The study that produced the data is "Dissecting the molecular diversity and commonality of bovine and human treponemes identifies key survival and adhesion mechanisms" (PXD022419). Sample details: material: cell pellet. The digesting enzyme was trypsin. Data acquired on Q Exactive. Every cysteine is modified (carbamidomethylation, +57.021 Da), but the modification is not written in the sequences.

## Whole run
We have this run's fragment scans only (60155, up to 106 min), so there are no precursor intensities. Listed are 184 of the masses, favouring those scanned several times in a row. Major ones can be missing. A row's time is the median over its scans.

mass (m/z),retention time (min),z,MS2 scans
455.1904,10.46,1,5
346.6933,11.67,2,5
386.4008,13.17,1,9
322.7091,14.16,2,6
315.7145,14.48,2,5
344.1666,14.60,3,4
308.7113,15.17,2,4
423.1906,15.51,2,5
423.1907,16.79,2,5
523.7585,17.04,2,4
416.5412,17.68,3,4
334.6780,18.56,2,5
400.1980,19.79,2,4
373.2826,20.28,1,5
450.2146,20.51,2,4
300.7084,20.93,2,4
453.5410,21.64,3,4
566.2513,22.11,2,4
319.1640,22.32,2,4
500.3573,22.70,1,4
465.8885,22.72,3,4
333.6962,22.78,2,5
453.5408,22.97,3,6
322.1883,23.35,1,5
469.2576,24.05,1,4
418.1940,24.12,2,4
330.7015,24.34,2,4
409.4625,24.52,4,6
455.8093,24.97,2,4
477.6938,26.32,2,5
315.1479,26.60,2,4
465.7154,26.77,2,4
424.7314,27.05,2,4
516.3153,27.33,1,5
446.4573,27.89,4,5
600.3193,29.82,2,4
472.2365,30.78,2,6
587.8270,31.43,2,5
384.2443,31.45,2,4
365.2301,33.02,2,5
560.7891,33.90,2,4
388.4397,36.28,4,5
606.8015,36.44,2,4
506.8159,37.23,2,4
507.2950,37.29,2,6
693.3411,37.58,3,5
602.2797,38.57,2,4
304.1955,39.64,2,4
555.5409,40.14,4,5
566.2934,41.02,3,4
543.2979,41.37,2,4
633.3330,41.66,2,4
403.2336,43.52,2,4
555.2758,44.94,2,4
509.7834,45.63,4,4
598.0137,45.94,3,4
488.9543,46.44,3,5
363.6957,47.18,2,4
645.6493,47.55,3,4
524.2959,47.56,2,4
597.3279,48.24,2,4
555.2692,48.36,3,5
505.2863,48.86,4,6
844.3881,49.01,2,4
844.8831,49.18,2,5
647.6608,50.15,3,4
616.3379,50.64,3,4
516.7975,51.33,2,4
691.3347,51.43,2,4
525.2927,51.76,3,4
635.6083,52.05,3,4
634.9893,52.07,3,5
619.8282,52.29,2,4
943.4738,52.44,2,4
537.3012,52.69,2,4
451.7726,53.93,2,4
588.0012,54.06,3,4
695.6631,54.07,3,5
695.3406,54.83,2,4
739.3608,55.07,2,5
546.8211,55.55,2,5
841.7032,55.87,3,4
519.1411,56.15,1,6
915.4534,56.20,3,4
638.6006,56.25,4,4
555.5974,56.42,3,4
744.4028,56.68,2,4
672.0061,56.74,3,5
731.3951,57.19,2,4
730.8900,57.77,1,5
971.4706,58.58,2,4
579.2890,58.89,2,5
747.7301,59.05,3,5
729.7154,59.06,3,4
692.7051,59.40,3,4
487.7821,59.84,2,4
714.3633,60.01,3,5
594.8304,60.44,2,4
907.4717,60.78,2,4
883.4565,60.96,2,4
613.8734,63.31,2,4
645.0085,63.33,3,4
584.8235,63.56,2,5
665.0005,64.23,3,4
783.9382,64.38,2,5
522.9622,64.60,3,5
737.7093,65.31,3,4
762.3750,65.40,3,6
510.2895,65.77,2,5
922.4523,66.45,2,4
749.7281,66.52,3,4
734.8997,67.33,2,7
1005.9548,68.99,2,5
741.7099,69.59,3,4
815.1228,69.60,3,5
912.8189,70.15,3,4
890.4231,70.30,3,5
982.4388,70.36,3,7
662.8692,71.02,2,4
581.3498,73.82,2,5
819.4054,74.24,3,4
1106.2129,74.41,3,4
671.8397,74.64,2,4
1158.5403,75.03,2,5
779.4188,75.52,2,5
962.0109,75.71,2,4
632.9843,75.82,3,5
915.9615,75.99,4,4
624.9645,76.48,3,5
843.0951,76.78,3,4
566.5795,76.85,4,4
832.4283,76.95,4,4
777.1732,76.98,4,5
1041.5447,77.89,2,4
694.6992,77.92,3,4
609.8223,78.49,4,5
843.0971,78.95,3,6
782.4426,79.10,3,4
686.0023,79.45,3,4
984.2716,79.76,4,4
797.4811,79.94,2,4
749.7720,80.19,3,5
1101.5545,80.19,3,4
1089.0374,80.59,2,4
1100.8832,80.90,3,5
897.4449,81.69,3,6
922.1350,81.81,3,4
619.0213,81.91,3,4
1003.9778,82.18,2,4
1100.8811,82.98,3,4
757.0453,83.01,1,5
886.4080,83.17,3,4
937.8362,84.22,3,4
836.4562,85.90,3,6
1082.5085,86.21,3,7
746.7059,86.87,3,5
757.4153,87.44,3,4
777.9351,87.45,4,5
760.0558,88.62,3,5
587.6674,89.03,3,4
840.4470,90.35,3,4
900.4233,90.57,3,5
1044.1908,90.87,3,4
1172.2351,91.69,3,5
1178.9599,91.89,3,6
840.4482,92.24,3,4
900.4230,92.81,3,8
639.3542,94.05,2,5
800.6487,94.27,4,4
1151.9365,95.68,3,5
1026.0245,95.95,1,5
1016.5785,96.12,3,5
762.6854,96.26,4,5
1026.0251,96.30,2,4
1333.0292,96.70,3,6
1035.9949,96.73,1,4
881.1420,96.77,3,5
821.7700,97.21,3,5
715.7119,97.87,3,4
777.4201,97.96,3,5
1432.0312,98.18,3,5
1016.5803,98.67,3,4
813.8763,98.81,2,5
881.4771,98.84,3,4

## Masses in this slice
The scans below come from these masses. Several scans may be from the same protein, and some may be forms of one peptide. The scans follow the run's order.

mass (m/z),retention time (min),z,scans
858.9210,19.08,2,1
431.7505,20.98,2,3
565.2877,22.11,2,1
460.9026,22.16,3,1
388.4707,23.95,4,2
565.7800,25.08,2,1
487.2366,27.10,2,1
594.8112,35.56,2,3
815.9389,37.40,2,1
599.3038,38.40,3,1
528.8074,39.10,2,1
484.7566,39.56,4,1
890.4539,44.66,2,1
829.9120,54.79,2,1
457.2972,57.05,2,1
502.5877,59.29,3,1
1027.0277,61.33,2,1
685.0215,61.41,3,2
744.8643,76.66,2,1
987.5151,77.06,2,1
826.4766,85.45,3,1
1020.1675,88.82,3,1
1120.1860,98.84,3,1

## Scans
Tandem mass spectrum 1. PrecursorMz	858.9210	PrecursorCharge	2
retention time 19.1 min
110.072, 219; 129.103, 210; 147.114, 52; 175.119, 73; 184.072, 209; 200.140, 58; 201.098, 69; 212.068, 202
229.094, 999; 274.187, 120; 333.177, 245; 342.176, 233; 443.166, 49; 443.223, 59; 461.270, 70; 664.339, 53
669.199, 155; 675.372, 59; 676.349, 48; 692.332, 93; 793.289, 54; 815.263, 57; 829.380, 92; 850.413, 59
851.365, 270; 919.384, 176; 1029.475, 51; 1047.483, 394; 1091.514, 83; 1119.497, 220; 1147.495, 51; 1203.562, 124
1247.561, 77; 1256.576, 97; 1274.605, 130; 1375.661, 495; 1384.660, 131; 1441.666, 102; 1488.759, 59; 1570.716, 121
Ion assignments:
y1 +K 147.114
y3 +GE 333.177
y4 +K 461.270
y9 1047.483
y11 +GV 1203.562
y12 +A 1274.605
y13 +T 1375.661
y14 +I 1488.759
b2 +NN 229.094
b3 +I 342.176
b4 +T 443.223
b11 1119.497
b12 +H 1256.576
b13 +K 1384.660
b14 +G 1441.666
b15 +E 1570.716
y1-H2O 129.103
y9-H2O 1029.475
b2-NH3 212.068
a2 201.098
a11 1091.514
p-NH3(2+) 850.413
imm. H 110.072
Candidate: NNITAGVPNSEHKGEK with a sodium ion in place of a proton (+21.982 Da); the site is not settled
How sure: highly likely, 90%

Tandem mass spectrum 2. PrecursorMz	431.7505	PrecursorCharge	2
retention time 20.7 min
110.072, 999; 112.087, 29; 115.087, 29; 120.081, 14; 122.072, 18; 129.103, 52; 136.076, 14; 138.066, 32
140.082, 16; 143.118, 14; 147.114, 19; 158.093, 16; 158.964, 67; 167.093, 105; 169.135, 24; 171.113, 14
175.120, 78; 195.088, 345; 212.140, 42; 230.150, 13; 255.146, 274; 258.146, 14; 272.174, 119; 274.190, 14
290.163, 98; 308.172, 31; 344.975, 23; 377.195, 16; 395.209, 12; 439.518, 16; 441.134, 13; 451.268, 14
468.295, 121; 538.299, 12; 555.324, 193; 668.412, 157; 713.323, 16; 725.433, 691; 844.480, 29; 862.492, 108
Ion assignments:
y1 +R 175.120
y2 +P 272.174
y4 +PV 468.295
y5 +S 555.324
y6 +I 668.412
y7 +G 725.433
b2 +HG 195.088
b3 +I 308.172
b4 +S 395.209
y1-NH3 158.093
y2-NH3 255.146
y4-NH3 451.268
y5-NH3 538.299
b3-H2O 290.163
b4-H2O 377.195
a2 167.093
p 862.492
internal-GI-CO 143.118
internal-GI 171.113
internal-GIS 258.146
imm. H 110.072
imm. R-NH3 112.087
Candidate: HGISPVPR
How sure: almost certain, 99%

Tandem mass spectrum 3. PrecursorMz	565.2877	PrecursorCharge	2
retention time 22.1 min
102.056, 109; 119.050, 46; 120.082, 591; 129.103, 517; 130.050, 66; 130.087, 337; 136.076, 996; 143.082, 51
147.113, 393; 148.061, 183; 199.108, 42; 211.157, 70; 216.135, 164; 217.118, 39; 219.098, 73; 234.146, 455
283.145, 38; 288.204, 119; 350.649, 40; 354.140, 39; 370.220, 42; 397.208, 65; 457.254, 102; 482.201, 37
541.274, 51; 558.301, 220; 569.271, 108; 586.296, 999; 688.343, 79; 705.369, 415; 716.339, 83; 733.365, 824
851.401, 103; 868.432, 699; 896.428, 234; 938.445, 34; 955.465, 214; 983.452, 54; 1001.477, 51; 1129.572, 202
Ion assignments:
y1 +K 147.113
y2 +S 234.146
y3 +Y 397.208
b3 +RVN 370.220
b4 +S 457.254
b5 +E 586.296
b6 +F 733.365
b7 +Y 896.428
b8 +S 983.452
y1-H2O 129.103
y1-NH3 130.087
y2-H2O 216.135
y2-NH3 217.118
b5-NH3 569.271
b6-NH3 716.339
a5 558.301
a6 705.369
a7 868.432
a8 955.465
p 1129.572
imm. E 102.056
imm. F 120.082
imm. Y 136.076
Candidate: RVNSEFYSK
How sure: almost certain, 99%

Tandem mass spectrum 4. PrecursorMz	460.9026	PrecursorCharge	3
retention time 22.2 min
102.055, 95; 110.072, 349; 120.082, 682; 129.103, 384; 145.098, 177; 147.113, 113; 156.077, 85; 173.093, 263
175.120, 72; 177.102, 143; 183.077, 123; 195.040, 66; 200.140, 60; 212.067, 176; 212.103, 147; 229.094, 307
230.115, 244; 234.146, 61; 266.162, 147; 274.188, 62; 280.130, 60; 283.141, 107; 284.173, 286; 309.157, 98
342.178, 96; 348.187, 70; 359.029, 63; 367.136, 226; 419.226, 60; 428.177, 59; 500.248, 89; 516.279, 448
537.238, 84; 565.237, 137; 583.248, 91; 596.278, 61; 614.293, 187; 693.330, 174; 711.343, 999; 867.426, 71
Against scan 1, the neutral mass is about 336.14 Da lighter. Recurring here: scan 1's b2, b3 and y1. Shifted by that mass: that scan's y9 to 711.343 (y6 here), y11 to 867.426 (y8 here).
Ion assignments:
y1 +K 147.113
y2 +H 284.173
y4 +SE 500.248
y5 +N 614.293
y6 +P 711.343
y8 +GV 867.426
b2 +NN 229.094
b3 +I 342.178
y1-H2O 129.103
y2-H2O 266.162
y5-H2O 596.278
y6-H2O 693.330
b2-NH3 212.067
internal-TA-CO 145.098
internal-TA 173.093
internal-PN 212.103
internal-TAG 230.115
internal-PNSE 428.177
internal-PNSEH 565.237
imm. E 102.055
imm. H 110.072
Candidate: NNITAGVPNSEHK
How sure: almost certain, 99%

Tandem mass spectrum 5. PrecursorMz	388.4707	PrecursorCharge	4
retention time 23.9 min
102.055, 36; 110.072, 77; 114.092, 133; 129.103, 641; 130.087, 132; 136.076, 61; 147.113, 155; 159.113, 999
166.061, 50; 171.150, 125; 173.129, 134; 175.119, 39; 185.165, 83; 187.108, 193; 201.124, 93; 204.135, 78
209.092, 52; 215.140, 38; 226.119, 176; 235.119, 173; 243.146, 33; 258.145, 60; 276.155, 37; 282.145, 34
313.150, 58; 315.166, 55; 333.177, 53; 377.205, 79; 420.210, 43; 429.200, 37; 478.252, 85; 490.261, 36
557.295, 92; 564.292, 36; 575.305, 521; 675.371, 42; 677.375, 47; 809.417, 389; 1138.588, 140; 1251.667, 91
Ion assignments:
y1 +K 147.113
y2 +E 276.155
y3 +T 377.205
y4 +T 478.252
y5 +P 575.305
y7 +PH 809.417
y10 +SNK 1138.588
y11 +L 1251.667
b2 +LS 201.124
y1-H2O 129.103
y1-NH3 130.087
y2-H2O 258.145
y5-H2O 557.295
a2 173.129
internal-LSN 315.166
internal-PTTE 429.200
imm. E 102.055
imm. H 110.072
Candidate: LSVLSNKPHPTTEK
How sure: almost certain, 99%

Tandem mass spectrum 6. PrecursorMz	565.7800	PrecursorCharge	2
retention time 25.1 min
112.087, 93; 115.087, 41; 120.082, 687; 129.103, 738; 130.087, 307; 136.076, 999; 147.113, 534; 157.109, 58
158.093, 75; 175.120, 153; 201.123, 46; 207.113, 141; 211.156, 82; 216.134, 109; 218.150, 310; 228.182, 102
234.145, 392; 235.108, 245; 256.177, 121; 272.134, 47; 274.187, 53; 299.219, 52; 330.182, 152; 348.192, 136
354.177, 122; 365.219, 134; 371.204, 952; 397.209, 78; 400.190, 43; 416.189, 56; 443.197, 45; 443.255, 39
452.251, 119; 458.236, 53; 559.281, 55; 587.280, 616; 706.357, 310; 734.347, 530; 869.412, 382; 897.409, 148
Against scan 3, this peptide measures about 0.98 Da heavier. Recurring here: scan 3's y1, y2 and y3. Moved by the same mass: scan 3's b3 to 371.204, b4 to 458.236, b5 to 587.280, b6 to 734.347, b7 to 897.409.
Ion assignments:
y1 +K 147.113
y2 +S 234.145
y3 +Y 397.209
b2 +RV 256.177
b3 +N[+0.9840] 371.204
b4 +S 458.236
b5 +E 587.280
b6 +F 734.347
b7 +Y 897.409
y1-H2O 129.103
y1-NH3 130.087
y2-H2O 216.134
b3-NH3 354.177
a2 228.182
a5 559.281
a6 706.357
a7 869.412
imm. R-NH3 112.087
imm. F 120.082
imm. Y 136.076
Candidate: RVN[+0.9840]SEFYSK
How sure: almost certain, 99%

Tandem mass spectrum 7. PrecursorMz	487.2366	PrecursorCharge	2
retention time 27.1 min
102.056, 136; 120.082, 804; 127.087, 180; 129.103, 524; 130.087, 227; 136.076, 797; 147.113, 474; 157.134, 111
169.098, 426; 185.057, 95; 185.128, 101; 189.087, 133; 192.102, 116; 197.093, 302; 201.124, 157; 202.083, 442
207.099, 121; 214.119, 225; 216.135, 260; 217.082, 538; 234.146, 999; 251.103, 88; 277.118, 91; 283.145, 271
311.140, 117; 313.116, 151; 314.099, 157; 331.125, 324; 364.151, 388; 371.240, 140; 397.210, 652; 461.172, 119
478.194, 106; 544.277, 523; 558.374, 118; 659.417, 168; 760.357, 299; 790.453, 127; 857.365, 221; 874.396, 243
Against scan 3, this peptide measures about 156.10 Da lighter. Recurring here: that scan's y1, y2 and y3. Shifted by that mass: scan 3's b3 to 214.119 (b2 here).
Ion assignments:
y1 +K 147.113
y2 +S 234.146
y3 +Y 397.210
y4 +F 544.277
y6 +SE 760.357
y7 +N 874.396
b2 +VN 214.119
y1-H2O 129.103
y1-NH3 130.087
y2-H2O 216.135
y7-NH3 857.365
b2-NH3 197.093
b3-H2O 283.145
internal-SE-CO 189.087
internal-NS 202.083
internal-SE 217.082
internal-YS 251.103
internal-EF 277.118
internal-FY 311.140
internal-NSE-H2O 313.116
internal-NSE 331.125
internal-SEF 364.151
internal-NSEF 478.194
imm. E 102.056
imm. F 120.082
imm. Y 136.076
Candidate: VNSEFYSK
How sure: almost certain, 99%

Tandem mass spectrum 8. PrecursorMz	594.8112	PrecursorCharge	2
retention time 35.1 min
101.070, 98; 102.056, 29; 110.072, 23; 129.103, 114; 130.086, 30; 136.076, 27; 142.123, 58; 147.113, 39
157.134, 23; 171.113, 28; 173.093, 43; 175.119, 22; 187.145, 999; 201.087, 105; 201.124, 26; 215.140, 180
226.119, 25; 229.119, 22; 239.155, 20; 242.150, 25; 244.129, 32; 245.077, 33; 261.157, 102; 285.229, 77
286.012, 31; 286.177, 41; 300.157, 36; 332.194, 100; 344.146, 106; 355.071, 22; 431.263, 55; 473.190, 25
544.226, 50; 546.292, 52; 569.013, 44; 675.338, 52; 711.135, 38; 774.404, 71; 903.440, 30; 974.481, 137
Ion assignments:
y1 +K 147.113
y2 +N 261.157
y3 +A 332.194
y4 +V 431.263
y5 +D 546.292
y6 +E 675.338
y7 +V 774.404
y8 +E 903.440
y9 +A 974.481
b2 +TI 215.140
b3 +A 286.177
y1-H2O 129.103
y1-NH3 130.086
y2-NH3 244.129
a2 187.145
internal-VA 171.113
internal-AE-CO 173.093
internal-AE 201.087
internal-EV-CO 201.124
internal-EV 229.119
internal-ED 245.077
internal-AEV 300.157
internal-VED 344.146
internal-EVED 473.190
imm. E 102.056
Candidate: TIAEVEDVANK
How sure: almost certain, 99%

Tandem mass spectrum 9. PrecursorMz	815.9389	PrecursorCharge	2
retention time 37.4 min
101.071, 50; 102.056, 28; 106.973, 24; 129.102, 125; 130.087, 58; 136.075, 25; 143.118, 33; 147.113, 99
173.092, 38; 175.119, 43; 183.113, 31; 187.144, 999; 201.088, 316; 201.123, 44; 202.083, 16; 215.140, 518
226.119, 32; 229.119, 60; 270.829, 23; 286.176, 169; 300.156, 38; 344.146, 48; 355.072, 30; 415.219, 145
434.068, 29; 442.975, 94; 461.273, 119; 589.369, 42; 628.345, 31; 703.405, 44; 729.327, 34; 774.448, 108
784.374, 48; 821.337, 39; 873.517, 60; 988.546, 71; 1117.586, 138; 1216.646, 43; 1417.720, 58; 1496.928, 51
Against scan 8, this peptide measures about 442.26 Da heavier. The peaks in common include scan 8's b2, b3 and y1. Shifted by that mass: scan 8's y2 to 703.405 (y6 here), y3 to 774.448 (y7 here), y4 to 873.517 (y8 here), y5 to 988.546 (y9 here), y6 to 1117.586 (y10 here).
Ion assignments:
y1 +K 147.113
y4 +SNI 461.273
y5 +K 589.369
y6 +N 703.405
y7 +A 774.448
y8 +V 873.517
y9 +D 988.546
y10 +E 1117.586
y11 +V 1216.646
b2 +TI 215.140
b3 +A 286.176
b4 +E 415.219
y1-H2O 129.102
y1-NH3 130.087
a2 187.144
internal-AE-CO 173.092
internal-AE 201.088
internal-EV-CO 201.123
internal-SN 202.083
internal-EV 229.119
internal-AEV 300.156
internal-VED 344.146
imm. E 102.056
Candidate: TIAEVEDVANKSNIK
How sure: almost certain, 99%

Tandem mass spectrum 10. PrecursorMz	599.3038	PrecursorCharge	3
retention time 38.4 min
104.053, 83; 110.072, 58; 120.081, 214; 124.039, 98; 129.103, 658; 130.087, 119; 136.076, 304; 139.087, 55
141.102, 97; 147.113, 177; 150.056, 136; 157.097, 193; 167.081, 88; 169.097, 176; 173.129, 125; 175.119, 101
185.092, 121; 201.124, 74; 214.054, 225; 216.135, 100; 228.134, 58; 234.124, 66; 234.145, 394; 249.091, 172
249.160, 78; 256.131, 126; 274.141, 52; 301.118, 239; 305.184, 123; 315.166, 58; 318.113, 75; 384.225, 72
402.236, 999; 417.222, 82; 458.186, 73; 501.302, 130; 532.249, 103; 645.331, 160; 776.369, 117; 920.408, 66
Ion assignments:
y1 +K 147.113
y2 +S 234.145
y3 +A 305.184
y4 +P 402.236
y5 +V 501.302
b2 +TM[+15.9949] 249.091
y1-H2O 129.103
y1-NH3 130.087
y2-H2O 216.135
y4-H2O 384.225
b2-CH4SO 185.092
b3-H2O 318.113
internal-PA-CO 141.102
internal-PA 169.097
internal-SL-CO 173.129
internal-SL 201.124
internal-LN 228.134
internal-PAS 256.131
internal-SLN 315.166
internal-DENV 458.186
imm. M 104.053
imm. F 120.081
Candidate: TM[+15.9949]SLNFKDENVVPASK
How sure: highly likely, 90%
Another precursor seems to contribute: EAEEKASYIMLDNQR, charge 3, m/z 599.62; its peaks: y1 175.119, y3 417.222, y4 532.249, y5 645.331, y6 776.369

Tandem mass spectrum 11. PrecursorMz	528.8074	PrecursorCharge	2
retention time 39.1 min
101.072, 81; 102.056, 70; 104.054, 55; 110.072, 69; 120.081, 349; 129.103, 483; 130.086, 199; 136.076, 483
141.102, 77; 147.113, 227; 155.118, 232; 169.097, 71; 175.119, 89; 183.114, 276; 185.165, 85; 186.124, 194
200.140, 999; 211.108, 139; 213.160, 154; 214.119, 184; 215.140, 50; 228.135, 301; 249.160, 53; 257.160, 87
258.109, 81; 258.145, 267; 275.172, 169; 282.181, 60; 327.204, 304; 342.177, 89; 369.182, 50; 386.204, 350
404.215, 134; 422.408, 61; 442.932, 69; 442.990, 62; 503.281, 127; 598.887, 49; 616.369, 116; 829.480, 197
Ion assignments:
y1 +K 147.113
y2 +Q 275.172
y3 +E 404.215
y4 +V 503.281
y5 +L 616.369
y7 +NV 829.480
b2 +NL 228.135
b3 +N 342.177
y1-H2O 129.103
y1-NH3 130.086
y2-H2O 257.160
y2-NH3 258.145
y3-H2O 386.204
b2-NH3 211.108
a2 200.140
internal-VL-CO 185.165
internal-NV-CO 186.124
internal-VL 213.160
internal-NV 214.119
internal-EQ 258.109
internal-LNV 327.204
imm. Q 101.072
imm. E 102.056
Candidate: NLNVLVEQK
How sure: almost certain, 99%

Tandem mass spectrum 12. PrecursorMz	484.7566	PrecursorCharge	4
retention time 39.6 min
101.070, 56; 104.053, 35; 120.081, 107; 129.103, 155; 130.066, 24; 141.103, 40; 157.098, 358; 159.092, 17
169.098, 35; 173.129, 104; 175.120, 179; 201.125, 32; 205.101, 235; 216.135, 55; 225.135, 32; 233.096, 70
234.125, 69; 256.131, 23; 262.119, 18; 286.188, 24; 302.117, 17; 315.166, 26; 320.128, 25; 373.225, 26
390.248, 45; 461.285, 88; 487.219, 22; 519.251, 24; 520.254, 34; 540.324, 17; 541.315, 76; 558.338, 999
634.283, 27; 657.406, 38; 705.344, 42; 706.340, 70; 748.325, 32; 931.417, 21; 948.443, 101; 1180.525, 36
Ion assignments:
y1 +R 175.120
y3 +SK 390.248
y4 +A 461.285
y5 +P 558.338
y6 +V 657.406
b2 +TM 233.096
b3 +S 320.128
b10 1180.525
y2-NH3 286.188
y3-NH3 373.225
y5-H2O 540.324
y5-NH3 541.315
b3-H2O 302.117
a2 205.101
internal-PA-CO 141.103
internal-PA 169.098
internal-SL-CO 173.129
internal-SL 201.125
internal-SK 216.135
internal-NF-CO 234.125
internal-PAS 256.131
internal-NF 262.119
internal-SLN 315.166
internal-KDEN 487.219
imm. M 104.053
imm. F 120.081
Candidate: TMSLNFKDENVVPASKR
How sure: almost certain, 99%

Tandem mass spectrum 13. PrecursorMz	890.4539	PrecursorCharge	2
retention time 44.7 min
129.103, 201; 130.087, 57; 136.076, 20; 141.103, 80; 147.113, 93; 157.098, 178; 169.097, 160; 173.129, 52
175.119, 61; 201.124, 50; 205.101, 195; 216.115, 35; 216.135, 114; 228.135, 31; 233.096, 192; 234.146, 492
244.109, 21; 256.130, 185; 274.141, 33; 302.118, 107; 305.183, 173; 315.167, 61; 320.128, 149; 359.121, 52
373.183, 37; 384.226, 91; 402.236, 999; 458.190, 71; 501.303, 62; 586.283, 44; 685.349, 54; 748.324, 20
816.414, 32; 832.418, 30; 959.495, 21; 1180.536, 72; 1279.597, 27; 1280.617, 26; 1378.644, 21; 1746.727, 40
Relative to scan 10, this peptide measures about 16.00 Da lighter. Recurring here: scan 10's y1, y2, y3, y4 and y5. Moved by the same mass: scan 10's b2 to 233.096.
Ion assignments:
y1 +K 147.113
y2 +S 234.146
y3 +A 305.183
y4 +P 402.236
y5 +V 501.303
b2 +TM 233.096
b3 +S 320.128
b10 1180.536
b11 +V 1279.597
y1-H2O 129.103
y1-NH3 130.087
y2-H2O 216.135
y4-H2O 384.226
b3-H2O 302.118
a2 205.101
internal-PA-CO 141.103
internal-PA 169.097
internal-SL-CO 173.129
internal-SL 201.124
internal-LN 228.135
internal-PAS 256.130
internal-SLN 315.167
internal-DEN 359.121
internal-DENV 458.190
Candidate: TMSLNFKDENVVPASK
How sure: almost certain, 99%

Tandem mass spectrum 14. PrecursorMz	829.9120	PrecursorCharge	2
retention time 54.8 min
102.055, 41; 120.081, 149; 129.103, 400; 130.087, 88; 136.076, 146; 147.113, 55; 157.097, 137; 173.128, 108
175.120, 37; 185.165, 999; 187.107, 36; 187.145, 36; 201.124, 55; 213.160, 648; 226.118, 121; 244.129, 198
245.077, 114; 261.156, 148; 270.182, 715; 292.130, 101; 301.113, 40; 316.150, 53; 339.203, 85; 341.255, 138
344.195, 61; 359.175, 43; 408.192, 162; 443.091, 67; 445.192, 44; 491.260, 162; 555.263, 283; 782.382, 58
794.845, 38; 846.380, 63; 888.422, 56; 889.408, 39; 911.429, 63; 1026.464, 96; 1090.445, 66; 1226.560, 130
Ion assignments:
y1 +K 147.113
y2 +N 261.156
y3 +M[+15.9949] 408.192
y4 +F 555.263
y6 +YQ 846.380
y8 +DE 1090.445
b2 +IV 213.160
b3 +G 270.182
y1-H2O 129.103
y1-NH3 130.087
y2-NH3 244.129
y3-CH4SO 344.195
y4-CH4SO 491.260
y6-CH4SO 782.382
y7-CH4SO 911.429
a2 185.165
internal-VG 157.097
internal-SL-CO 173.128
internal-VS 187.107
internal-SL 201.124
internal-DE 245.077
internal-YQ 292.130
internal-SLD 316.150
internal-SLDE 445.192
imm. E 102.055
imm. F 120.081
imm. Y 136.076
Candidate: IVGVSLDEYQFM[+15.9949]NK
How sure: almost certain, 99%

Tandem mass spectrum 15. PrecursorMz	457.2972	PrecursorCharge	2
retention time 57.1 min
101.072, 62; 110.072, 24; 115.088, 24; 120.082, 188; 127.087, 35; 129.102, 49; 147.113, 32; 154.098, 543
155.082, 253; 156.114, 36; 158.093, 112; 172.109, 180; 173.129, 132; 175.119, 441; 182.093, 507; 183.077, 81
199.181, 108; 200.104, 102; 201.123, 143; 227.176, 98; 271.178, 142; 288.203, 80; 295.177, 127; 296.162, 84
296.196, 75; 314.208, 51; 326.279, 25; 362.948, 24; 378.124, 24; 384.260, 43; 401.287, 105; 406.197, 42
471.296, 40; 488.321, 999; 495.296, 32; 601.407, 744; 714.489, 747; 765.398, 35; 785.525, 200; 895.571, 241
Ion assignments:
y1 +R 175.119
y2 +L 288.203
y3 +L 401.287
y4 +S 488.321
y5 +L 601.407
y6 +L 714.489
y7 +A 785.525
b2 +QA 200.104
y1-NH3 158.093
y2-NH3 271.178
y3-NH3 384.260
y4-NH3 471.296
b2-H2O 182.093
b2-NH3 183.077
b3-H2O 295.177
b3-NH3 296.162
b5-H2O 495.296
a1 101.072
a2 172.109
internal-LS-CO 173.129
internal-LL-CO 199.181
internal-LS 201.123
internal-LL 227.176
internal-LLS-H2O 296.196
internal-LLS 314.208
Candidate: QALLSLLR
How sure: almost certain, 99%

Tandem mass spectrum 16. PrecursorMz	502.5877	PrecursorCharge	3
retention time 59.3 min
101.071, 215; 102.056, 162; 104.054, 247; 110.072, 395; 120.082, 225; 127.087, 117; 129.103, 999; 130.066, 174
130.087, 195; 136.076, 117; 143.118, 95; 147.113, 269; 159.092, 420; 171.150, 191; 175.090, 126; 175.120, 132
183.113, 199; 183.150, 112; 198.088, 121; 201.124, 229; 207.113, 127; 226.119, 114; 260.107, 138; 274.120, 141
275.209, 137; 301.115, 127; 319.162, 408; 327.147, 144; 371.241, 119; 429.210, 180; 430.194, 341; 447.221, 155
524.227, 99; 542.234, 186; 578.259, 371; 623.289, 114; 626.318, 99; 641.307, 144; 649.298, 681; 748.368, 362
Ion assignments:
y1 +K 147.113
y3 +GD 319.162
y4 +Q 447.221
y5 +M 578.259
y6 +A 649.298
y7 +V 748.368
y1-H2O 129.103
y1-NH3 130.087
y4-H2O 429.210
y4-NH3 430.194
b2-H2O 198.088
b5-H2O 542.234
b6-H2O 641.307
a1 101.071
internal-MQ 260.107
internal-SW 274.120
internal-QGD 301.115
imm. M 104.054
imm. W 159.092
Candidate: QSWASVVVAMQGDK
How sure: highly likely, 90%

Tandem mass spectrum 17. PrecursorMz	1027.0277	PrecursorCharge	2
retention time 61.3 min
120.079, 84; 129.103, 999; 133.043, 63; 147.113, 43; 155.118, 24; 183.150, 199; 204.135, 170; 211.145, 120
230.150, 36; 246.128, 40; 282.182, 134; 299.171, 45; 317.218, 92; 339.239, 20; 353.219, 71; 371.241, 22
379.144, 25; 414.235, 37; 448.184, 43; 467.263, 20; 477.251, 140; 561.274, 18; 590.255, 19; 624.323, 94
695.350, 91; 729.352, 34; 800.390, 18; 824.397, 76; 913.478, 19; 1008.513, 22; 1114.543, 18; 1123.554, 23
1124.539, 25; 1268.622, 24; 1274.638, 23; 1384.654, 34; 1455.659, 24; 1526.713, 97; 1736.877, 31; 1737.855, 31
Ion assignments:
y1 +K 147.113
y2 +G 204.135
y3 +I 317.218
y4 +C 477.251
y5 +F 624.323
y6 +A 695.350
y7 +E 824.397
y9 +AI 1008.513
y10 +D 1123.554
y12 +NF 1384.654
y14 +AA 1526.713
y16 +PI 1736.877
b4 414.235
y1-H2O 129.103
b3-H2O 299.171
b9-NH3 913.478
internal-PIA 282.182
internal-KPI 339.239
internal-PIAA 353.219
internal-AFC 379.144
internal-ANFD 448.184
internal-PIAAN 467.263
imm. F 120.079
imm. C(cam) 133.043
Candidate: STKPIAANFDAIEAFCIGK
How sure: almost certain, 99%

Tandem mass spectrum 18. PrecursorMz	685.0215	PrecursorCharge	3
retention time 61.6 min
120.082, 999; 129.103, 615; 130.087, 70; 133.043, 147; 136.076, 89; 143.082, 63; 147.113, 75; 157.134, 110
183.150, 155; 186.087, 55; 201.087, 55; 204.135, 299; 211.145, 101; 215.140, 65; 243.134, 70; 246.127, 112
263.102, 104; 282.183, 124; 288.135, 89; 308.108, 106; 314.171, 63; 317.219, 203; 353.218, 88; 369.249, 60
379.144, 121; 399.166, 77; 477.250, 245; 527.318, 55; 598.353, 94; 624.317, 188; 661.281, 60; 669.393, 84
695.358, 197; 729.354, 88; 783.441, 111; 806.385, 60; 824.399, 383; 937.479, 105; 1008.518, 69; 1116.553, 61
The same neutral mass as scan 17, in a different charge state and at about the same time. The peaks in common include that scan's y1, y2, y3, y4, y5, y6, y7 and y9.
Ion assignments:
y1 +K 147.113
y2 +G 204.135
y3 +I 317.219
y4 +C 477.250
y5 +F 624.317
y6 +A 695.358
y7 +E 824.399
y8 +I 937.479
y9 +A 1008.518
b5 527.318
b6 +A 598.353
b7 +A 669.393
b8 +N 783.441
y1-H2O 129.103
y1-NH3 130.087
y7-H2O 806.385
internal-AA 143.082
internal-PI-CO 183.150
internal-AN 186.087
internal-EA 201.087
internal-PI 211.145
internal-IE-CO 215.140
internal-IE 243.134
internal-FD 263.102
internal-PIA 282.183
internal-FC 308.108
internal-AIE 314.171
internal-PIAA 353.218
internal-AFC 379.144
imm. F 120.082
imm. C(cam) 133.043
Candidate: STKPIAANFDAIEAFCIGK
How sure: almost certain, 99%

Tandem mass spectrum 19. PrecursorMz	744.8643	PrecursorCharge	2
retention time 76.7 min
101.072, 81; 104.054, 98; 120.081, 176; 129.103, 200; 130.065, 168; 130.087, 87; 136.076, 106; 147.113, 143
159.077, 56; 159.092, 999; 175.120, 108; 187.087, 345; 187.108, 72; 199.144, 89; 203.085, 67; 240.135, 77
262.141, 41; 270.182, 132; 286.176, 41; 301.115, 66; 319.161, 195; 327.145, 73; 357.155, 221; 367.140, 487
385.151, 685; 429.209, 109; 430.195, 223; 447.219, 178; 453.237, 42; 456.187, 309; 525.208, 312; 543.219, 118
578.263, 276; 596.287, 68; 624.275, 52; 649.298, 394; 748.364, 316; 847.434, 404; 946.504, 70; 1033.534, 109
Compared with scan 16, this peptide measures about 17.03 Da lighter. Shared peaks include that scan's y1, y3, y4, y5, y6 and y7.
Ion assignments:
y1 +K 147.113
y2 +D 262.141
y3 +G 319.161
y4 +Q 447.219
y5 +M 578.263
y6 +A 649.298
y7 +V 748.364
y8 +V 847.434
y9 +V 946.504
y10 +S 1033.534
b3 +[-17.0265]-QSW 385.151
b4 +A 456.187
b5 +S 543.219
y1-H2O 129.103
y1-NH3 130.087
y4-H2O 429.209
y4-NH3 430.195
b3-H2O 367.140
b5-H2O 525.208
b6-H2O 624.275
a3 357.155
internal-AS 159.077
internal-SV 187.108
internal-VV 199.144
internal-AM 203.085
internal-VVA 270.182
internal-SVV 286.176
internal-QGD 301.115
imm. Q 101.072
imm. M 104.054
imm. W 159.092
Candidate: [-17.0265]-QSWASVVVAMQGDK
How sure: almost certain, 99%

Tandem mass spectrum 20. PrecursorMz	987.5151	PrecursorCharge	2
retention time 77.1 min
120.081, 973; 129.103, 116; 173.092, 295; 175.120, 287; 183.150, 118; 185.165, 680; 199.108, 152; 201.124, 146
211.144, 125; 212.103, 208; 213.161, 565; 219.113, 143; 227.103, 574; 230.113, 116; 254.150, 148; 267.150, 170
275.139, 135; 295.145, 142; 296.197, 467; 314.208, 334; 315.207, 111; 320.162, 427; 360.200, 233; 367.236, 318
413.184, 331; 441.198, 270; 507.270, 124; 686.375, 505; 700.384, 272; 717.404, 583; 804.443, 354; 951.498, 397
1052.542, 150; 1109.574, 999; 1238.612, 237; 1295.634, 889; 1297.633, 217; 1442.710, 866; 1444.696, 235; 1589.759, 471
Ion assignments:
y1 +R 175.120
y3 +GQ 360.200
y4 +F 507.270
y6 +PL 717.404
y7 +S 804.443
y8 +F 951.498
y9 +T 1052.542
y10 +G 1109.574
y11 +E 1238.612
y12 +G 1295.634
y13 +F 1442.710
y14 +F 1589.759
b2 +IV 213.161
b3 +T 314.208
y6-NH3 700.384
b3-H2O 296.197
b4-H2O 367.236
a2 185.165
internal-TA 173.092
internal-PL-CO 183.150
internal-VT 201.124
internal-PL 211.144
internal-AF 219.113
internal-FF-CO 267.150
internal-FF 295.145
internal-TAF 320.162
imm. F 120.081
Candidate: IVTAFFGEGTFSPLFGQR
How sure: almost certain, 99%

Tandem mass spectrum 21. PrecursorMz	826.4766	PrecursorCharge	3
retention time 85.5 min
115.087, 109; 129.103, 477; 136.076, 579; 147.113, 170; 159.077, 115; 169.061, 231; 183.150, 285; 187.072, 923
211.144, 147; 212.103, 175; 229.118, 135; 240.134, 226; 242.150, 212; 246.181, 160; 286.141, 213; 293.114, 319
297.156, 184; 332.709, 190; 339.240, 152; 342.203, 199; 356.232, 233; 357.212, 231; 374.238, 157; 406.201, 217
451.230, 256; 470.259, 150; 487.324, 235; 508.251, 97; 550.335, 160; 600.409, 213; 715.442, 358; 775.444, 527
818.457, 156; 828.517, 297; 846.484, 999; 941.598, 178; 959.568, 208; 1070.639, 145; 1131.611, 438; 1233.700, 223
Ion assignments:
y1 +K 147.113
y2 +V 246.181
y3 +Q 374.238
y4 +L 487.324
y5 +I 600.409
y6 +D 715.442
y7 +L 828.517
y8 +I 941.598
y9 +E 1070.639
y10 +Y 1233.700
b2 +EG 187.072
b3 +V 286.141
b11 1131.611
y1-H2O 129.103
y3-H2O 356.232
y3-NH3 357.212
b2-H2O 169.061
b8-NH3 818.457
a2 159.077
internal-PI-CO 183.150
internal-PI 211.144
internal-PN 212.103
internal-LD 229.118
internal-LQ 242.150
internal-YE 293.114
internal-PQA 297.156
internal-PIK 339.240
internal-ILD 342.203
internal-DILQ 470.259
internal-PNPQA 508.251
internal-PIKPN 550.335
imm. Y 136.076
Candidate: EGVPIKPNPQAIYEILDILQVK
How sure: almost certain, 99%

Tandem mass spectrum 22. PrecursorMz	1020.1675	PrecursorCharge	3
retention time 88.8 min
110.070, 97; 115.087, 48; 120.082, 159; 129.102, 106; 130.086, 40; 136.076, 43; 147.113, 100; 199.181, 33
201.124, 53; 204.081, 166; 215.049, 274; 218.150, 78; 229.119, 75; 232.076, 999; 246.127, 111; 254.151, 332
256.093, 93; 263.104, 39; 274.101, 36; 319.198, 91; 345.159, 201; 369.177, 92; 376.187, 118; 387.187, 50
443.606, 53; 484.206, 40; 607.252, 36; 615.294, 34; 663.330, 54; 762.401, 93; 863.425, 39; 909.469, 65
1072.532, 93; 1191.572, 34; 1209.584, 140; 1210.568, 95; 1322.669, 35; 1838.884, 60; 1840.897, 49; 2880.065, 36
Ion assignments:
y1 +K 147.113
y2 +A 218.150
y3 +T 319.198
y6 +NTE 663.330
y7 +V 762.401
y8 +F 909.469
y9 +Y 1072.532
y10 +H 1209.584
y11 +I 1322.669
b2 +AC 232.076
b3 +I 345.159
b5 +FD 607.252
y1-H2O 129.102
y1-NH3 130.086
y2-NH3 201.124
y10-H2O 1191.572
a2 204.081
internal-DL 229.119
internal-DGT-H2O 256.093
internal-FD 263.104
internal-DGT 274.101
internal-IFD 376.187
internal-LDGT 387.187
imm. H 110.070
imm. F 120.082
imm. Y 136.076
Candidate: ACIFDLDGTLIDSLDSIHYFVNTETAK
How sure: highly likely, 90%

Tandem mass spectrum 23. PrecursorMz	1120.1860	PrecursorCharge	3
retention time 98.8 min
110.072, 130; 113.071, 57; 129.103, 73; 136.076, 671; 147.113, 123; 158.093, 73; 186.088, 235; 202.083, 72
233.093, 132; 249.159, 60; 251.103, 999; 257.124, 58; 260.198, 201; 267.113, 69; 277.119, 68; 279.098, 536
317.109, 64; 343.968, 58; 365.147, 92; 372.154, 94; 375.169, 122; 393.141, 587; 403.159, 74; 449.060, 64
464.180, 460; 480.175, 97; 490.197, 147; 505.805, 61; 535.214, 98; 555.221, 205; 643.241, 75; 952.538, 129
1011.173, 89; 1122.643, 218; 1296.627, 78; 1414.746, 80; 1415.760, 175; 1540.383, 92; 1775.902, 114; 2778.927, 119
Ion assignments:
y1 +K 147.113
y2 +L 260.198
y8 952.538
y10 +GI 1122.643
y12 +YE 1414.746
b2 +DY 279.098
b3 +N 393.141
b4 +A 464.180
b5 +A 535.214
y1-H2O 129.103
a2 251.103
a3 365.147
internal-NA-CO 158.093
internal-NA 186.088
internal-SN 202.083
internal-NAA 257.124
internal-DSN 317.109
internal-LCT 375.169
internal-YDSN 480.175
imm. H 110.072
imm. Y 136.076
Candidate: DYNAAYDSNYMYLCTVYEGIHELIAELK
How sure: highly likely, 90%

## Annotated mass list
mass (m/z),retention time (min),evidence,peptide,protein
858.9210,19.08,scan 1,"NNITAGVPNSEHKGEK plus a sodium ion in place of a proton (+21.982 Da), site not determined",FMN-binding protein (A0A0B7GSV5)
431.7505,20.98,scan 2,HGISPVPR,phosphoglycolate phosphatase (A0A0B7GTT1)
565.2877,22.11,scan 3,RVNSEFYSK,FMN-binding protein (A0A0B7GSV5)
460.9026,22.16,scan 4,NNITAGVPNSEHK,FMN-binding protein (A0A0B7GSV5)
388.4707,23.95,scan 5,LSVLSNKPHPTTEK,phosphoglycolate phosphatase (A0A0B7GTT1)
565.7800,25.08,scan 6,RVN[+0.9840]SEFYSK,FMN-binding protein (A0A0B7GSV5)
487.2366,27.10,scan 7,VNSEFYSK,FMN-binding protein (A0A0B7GSV5)
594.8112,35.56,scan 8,TIAEVEDVANK,FMN-binding protein (A0A0B7GSV5)
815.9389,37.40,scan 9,TIAEVEDVANKSNIK,FMN-binding protein (A0A0B7GSV5)
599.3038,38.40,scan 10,TM[+15.9949]SLNFKDENVVPASK,FMN-binding protein (A0A0B7GSV5)
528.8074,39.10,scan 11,NLNVLVEQK,"Transcriptional regulator, Fur family (A0A0B7GSN5)"
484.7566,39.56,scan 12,TMSLNFKDENVVPASKR,FMN-binding protein (A0A0B7GSV5)
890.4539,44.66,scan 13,TMSLNFKDENVVPASK,FMN-binding protein (A0A0B7GSV5)
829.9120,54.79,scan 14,IVGVSLDEYQFM[+15.9949]NK,FMN-binding protein (A0A0B7GSV5)
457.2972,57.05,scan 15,QALLSLLR,"Transcriptional regulator, Fur family (A0A0B7GSN5)"
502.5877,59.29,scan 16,QSWASVVVAMQGDK,FMN-binding protein (A0A0B7GSV5)
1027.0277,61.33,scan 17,STKPIAANFDAIEAFCIGK,FMN-binding protein (A0A0B7GSV5)
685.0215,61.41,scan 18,STKPIAANFDAIEAFCIGK,FMN-binding protein (A0A0B7GSV5)
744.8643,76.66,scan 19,[-17.0265]-QSWASVVVAMQGDK,FMN-binding protein (A0A0B7GSV5)
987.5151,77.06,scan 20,IVTAFFGEGTFSPLFGQR,phosphoglycolate phosphatase (A0A0B7GTT1)
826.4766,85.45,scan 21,EGVPIKPNPQAIYEILDILQVK,phosphoglycolate phosphatase (A0A0B7GTT1)
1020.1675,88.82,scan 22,ACIFDLDGTLIDSLDSIHYFVNTETAK,phosphoglycolate phosphatase (A0A0B7GTT1)
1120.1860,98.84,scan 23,DYNAAYDSNYMYLCTVYEGIHELIAELK,phosphoglycolate phosphatase (A0A0B7GTT1)

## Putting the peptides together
- Scans 1, 3, 4, 6, 7, 8, 9, 10, 12, 13, 14, 16, 17, 18 and 19: 11 peptides of FMN-binding protein (FUT82_10680, A0A0B7GSV5, Treponema phagedenis). These scans cover residues 43-111 and 119-152 of its 180 residues.
- Scans 2, 5, 20, 21, 22 and 23: 6 peptides of phosphoglycolate phosphatase (FUT82_07355, A0A0B7GTT1, Treponema phagedenis). These scans cover residues 4-38, 74-101 and 107-160 of its 216 residues.
- Scans 11 and 15: 2 peptides of Transcriptional regulator, Fur family (FUT82_09400, A0A0B7GSN5, Treponema phagedenis). These scans cover residues 11-18 and 48-56 of its 137 residues.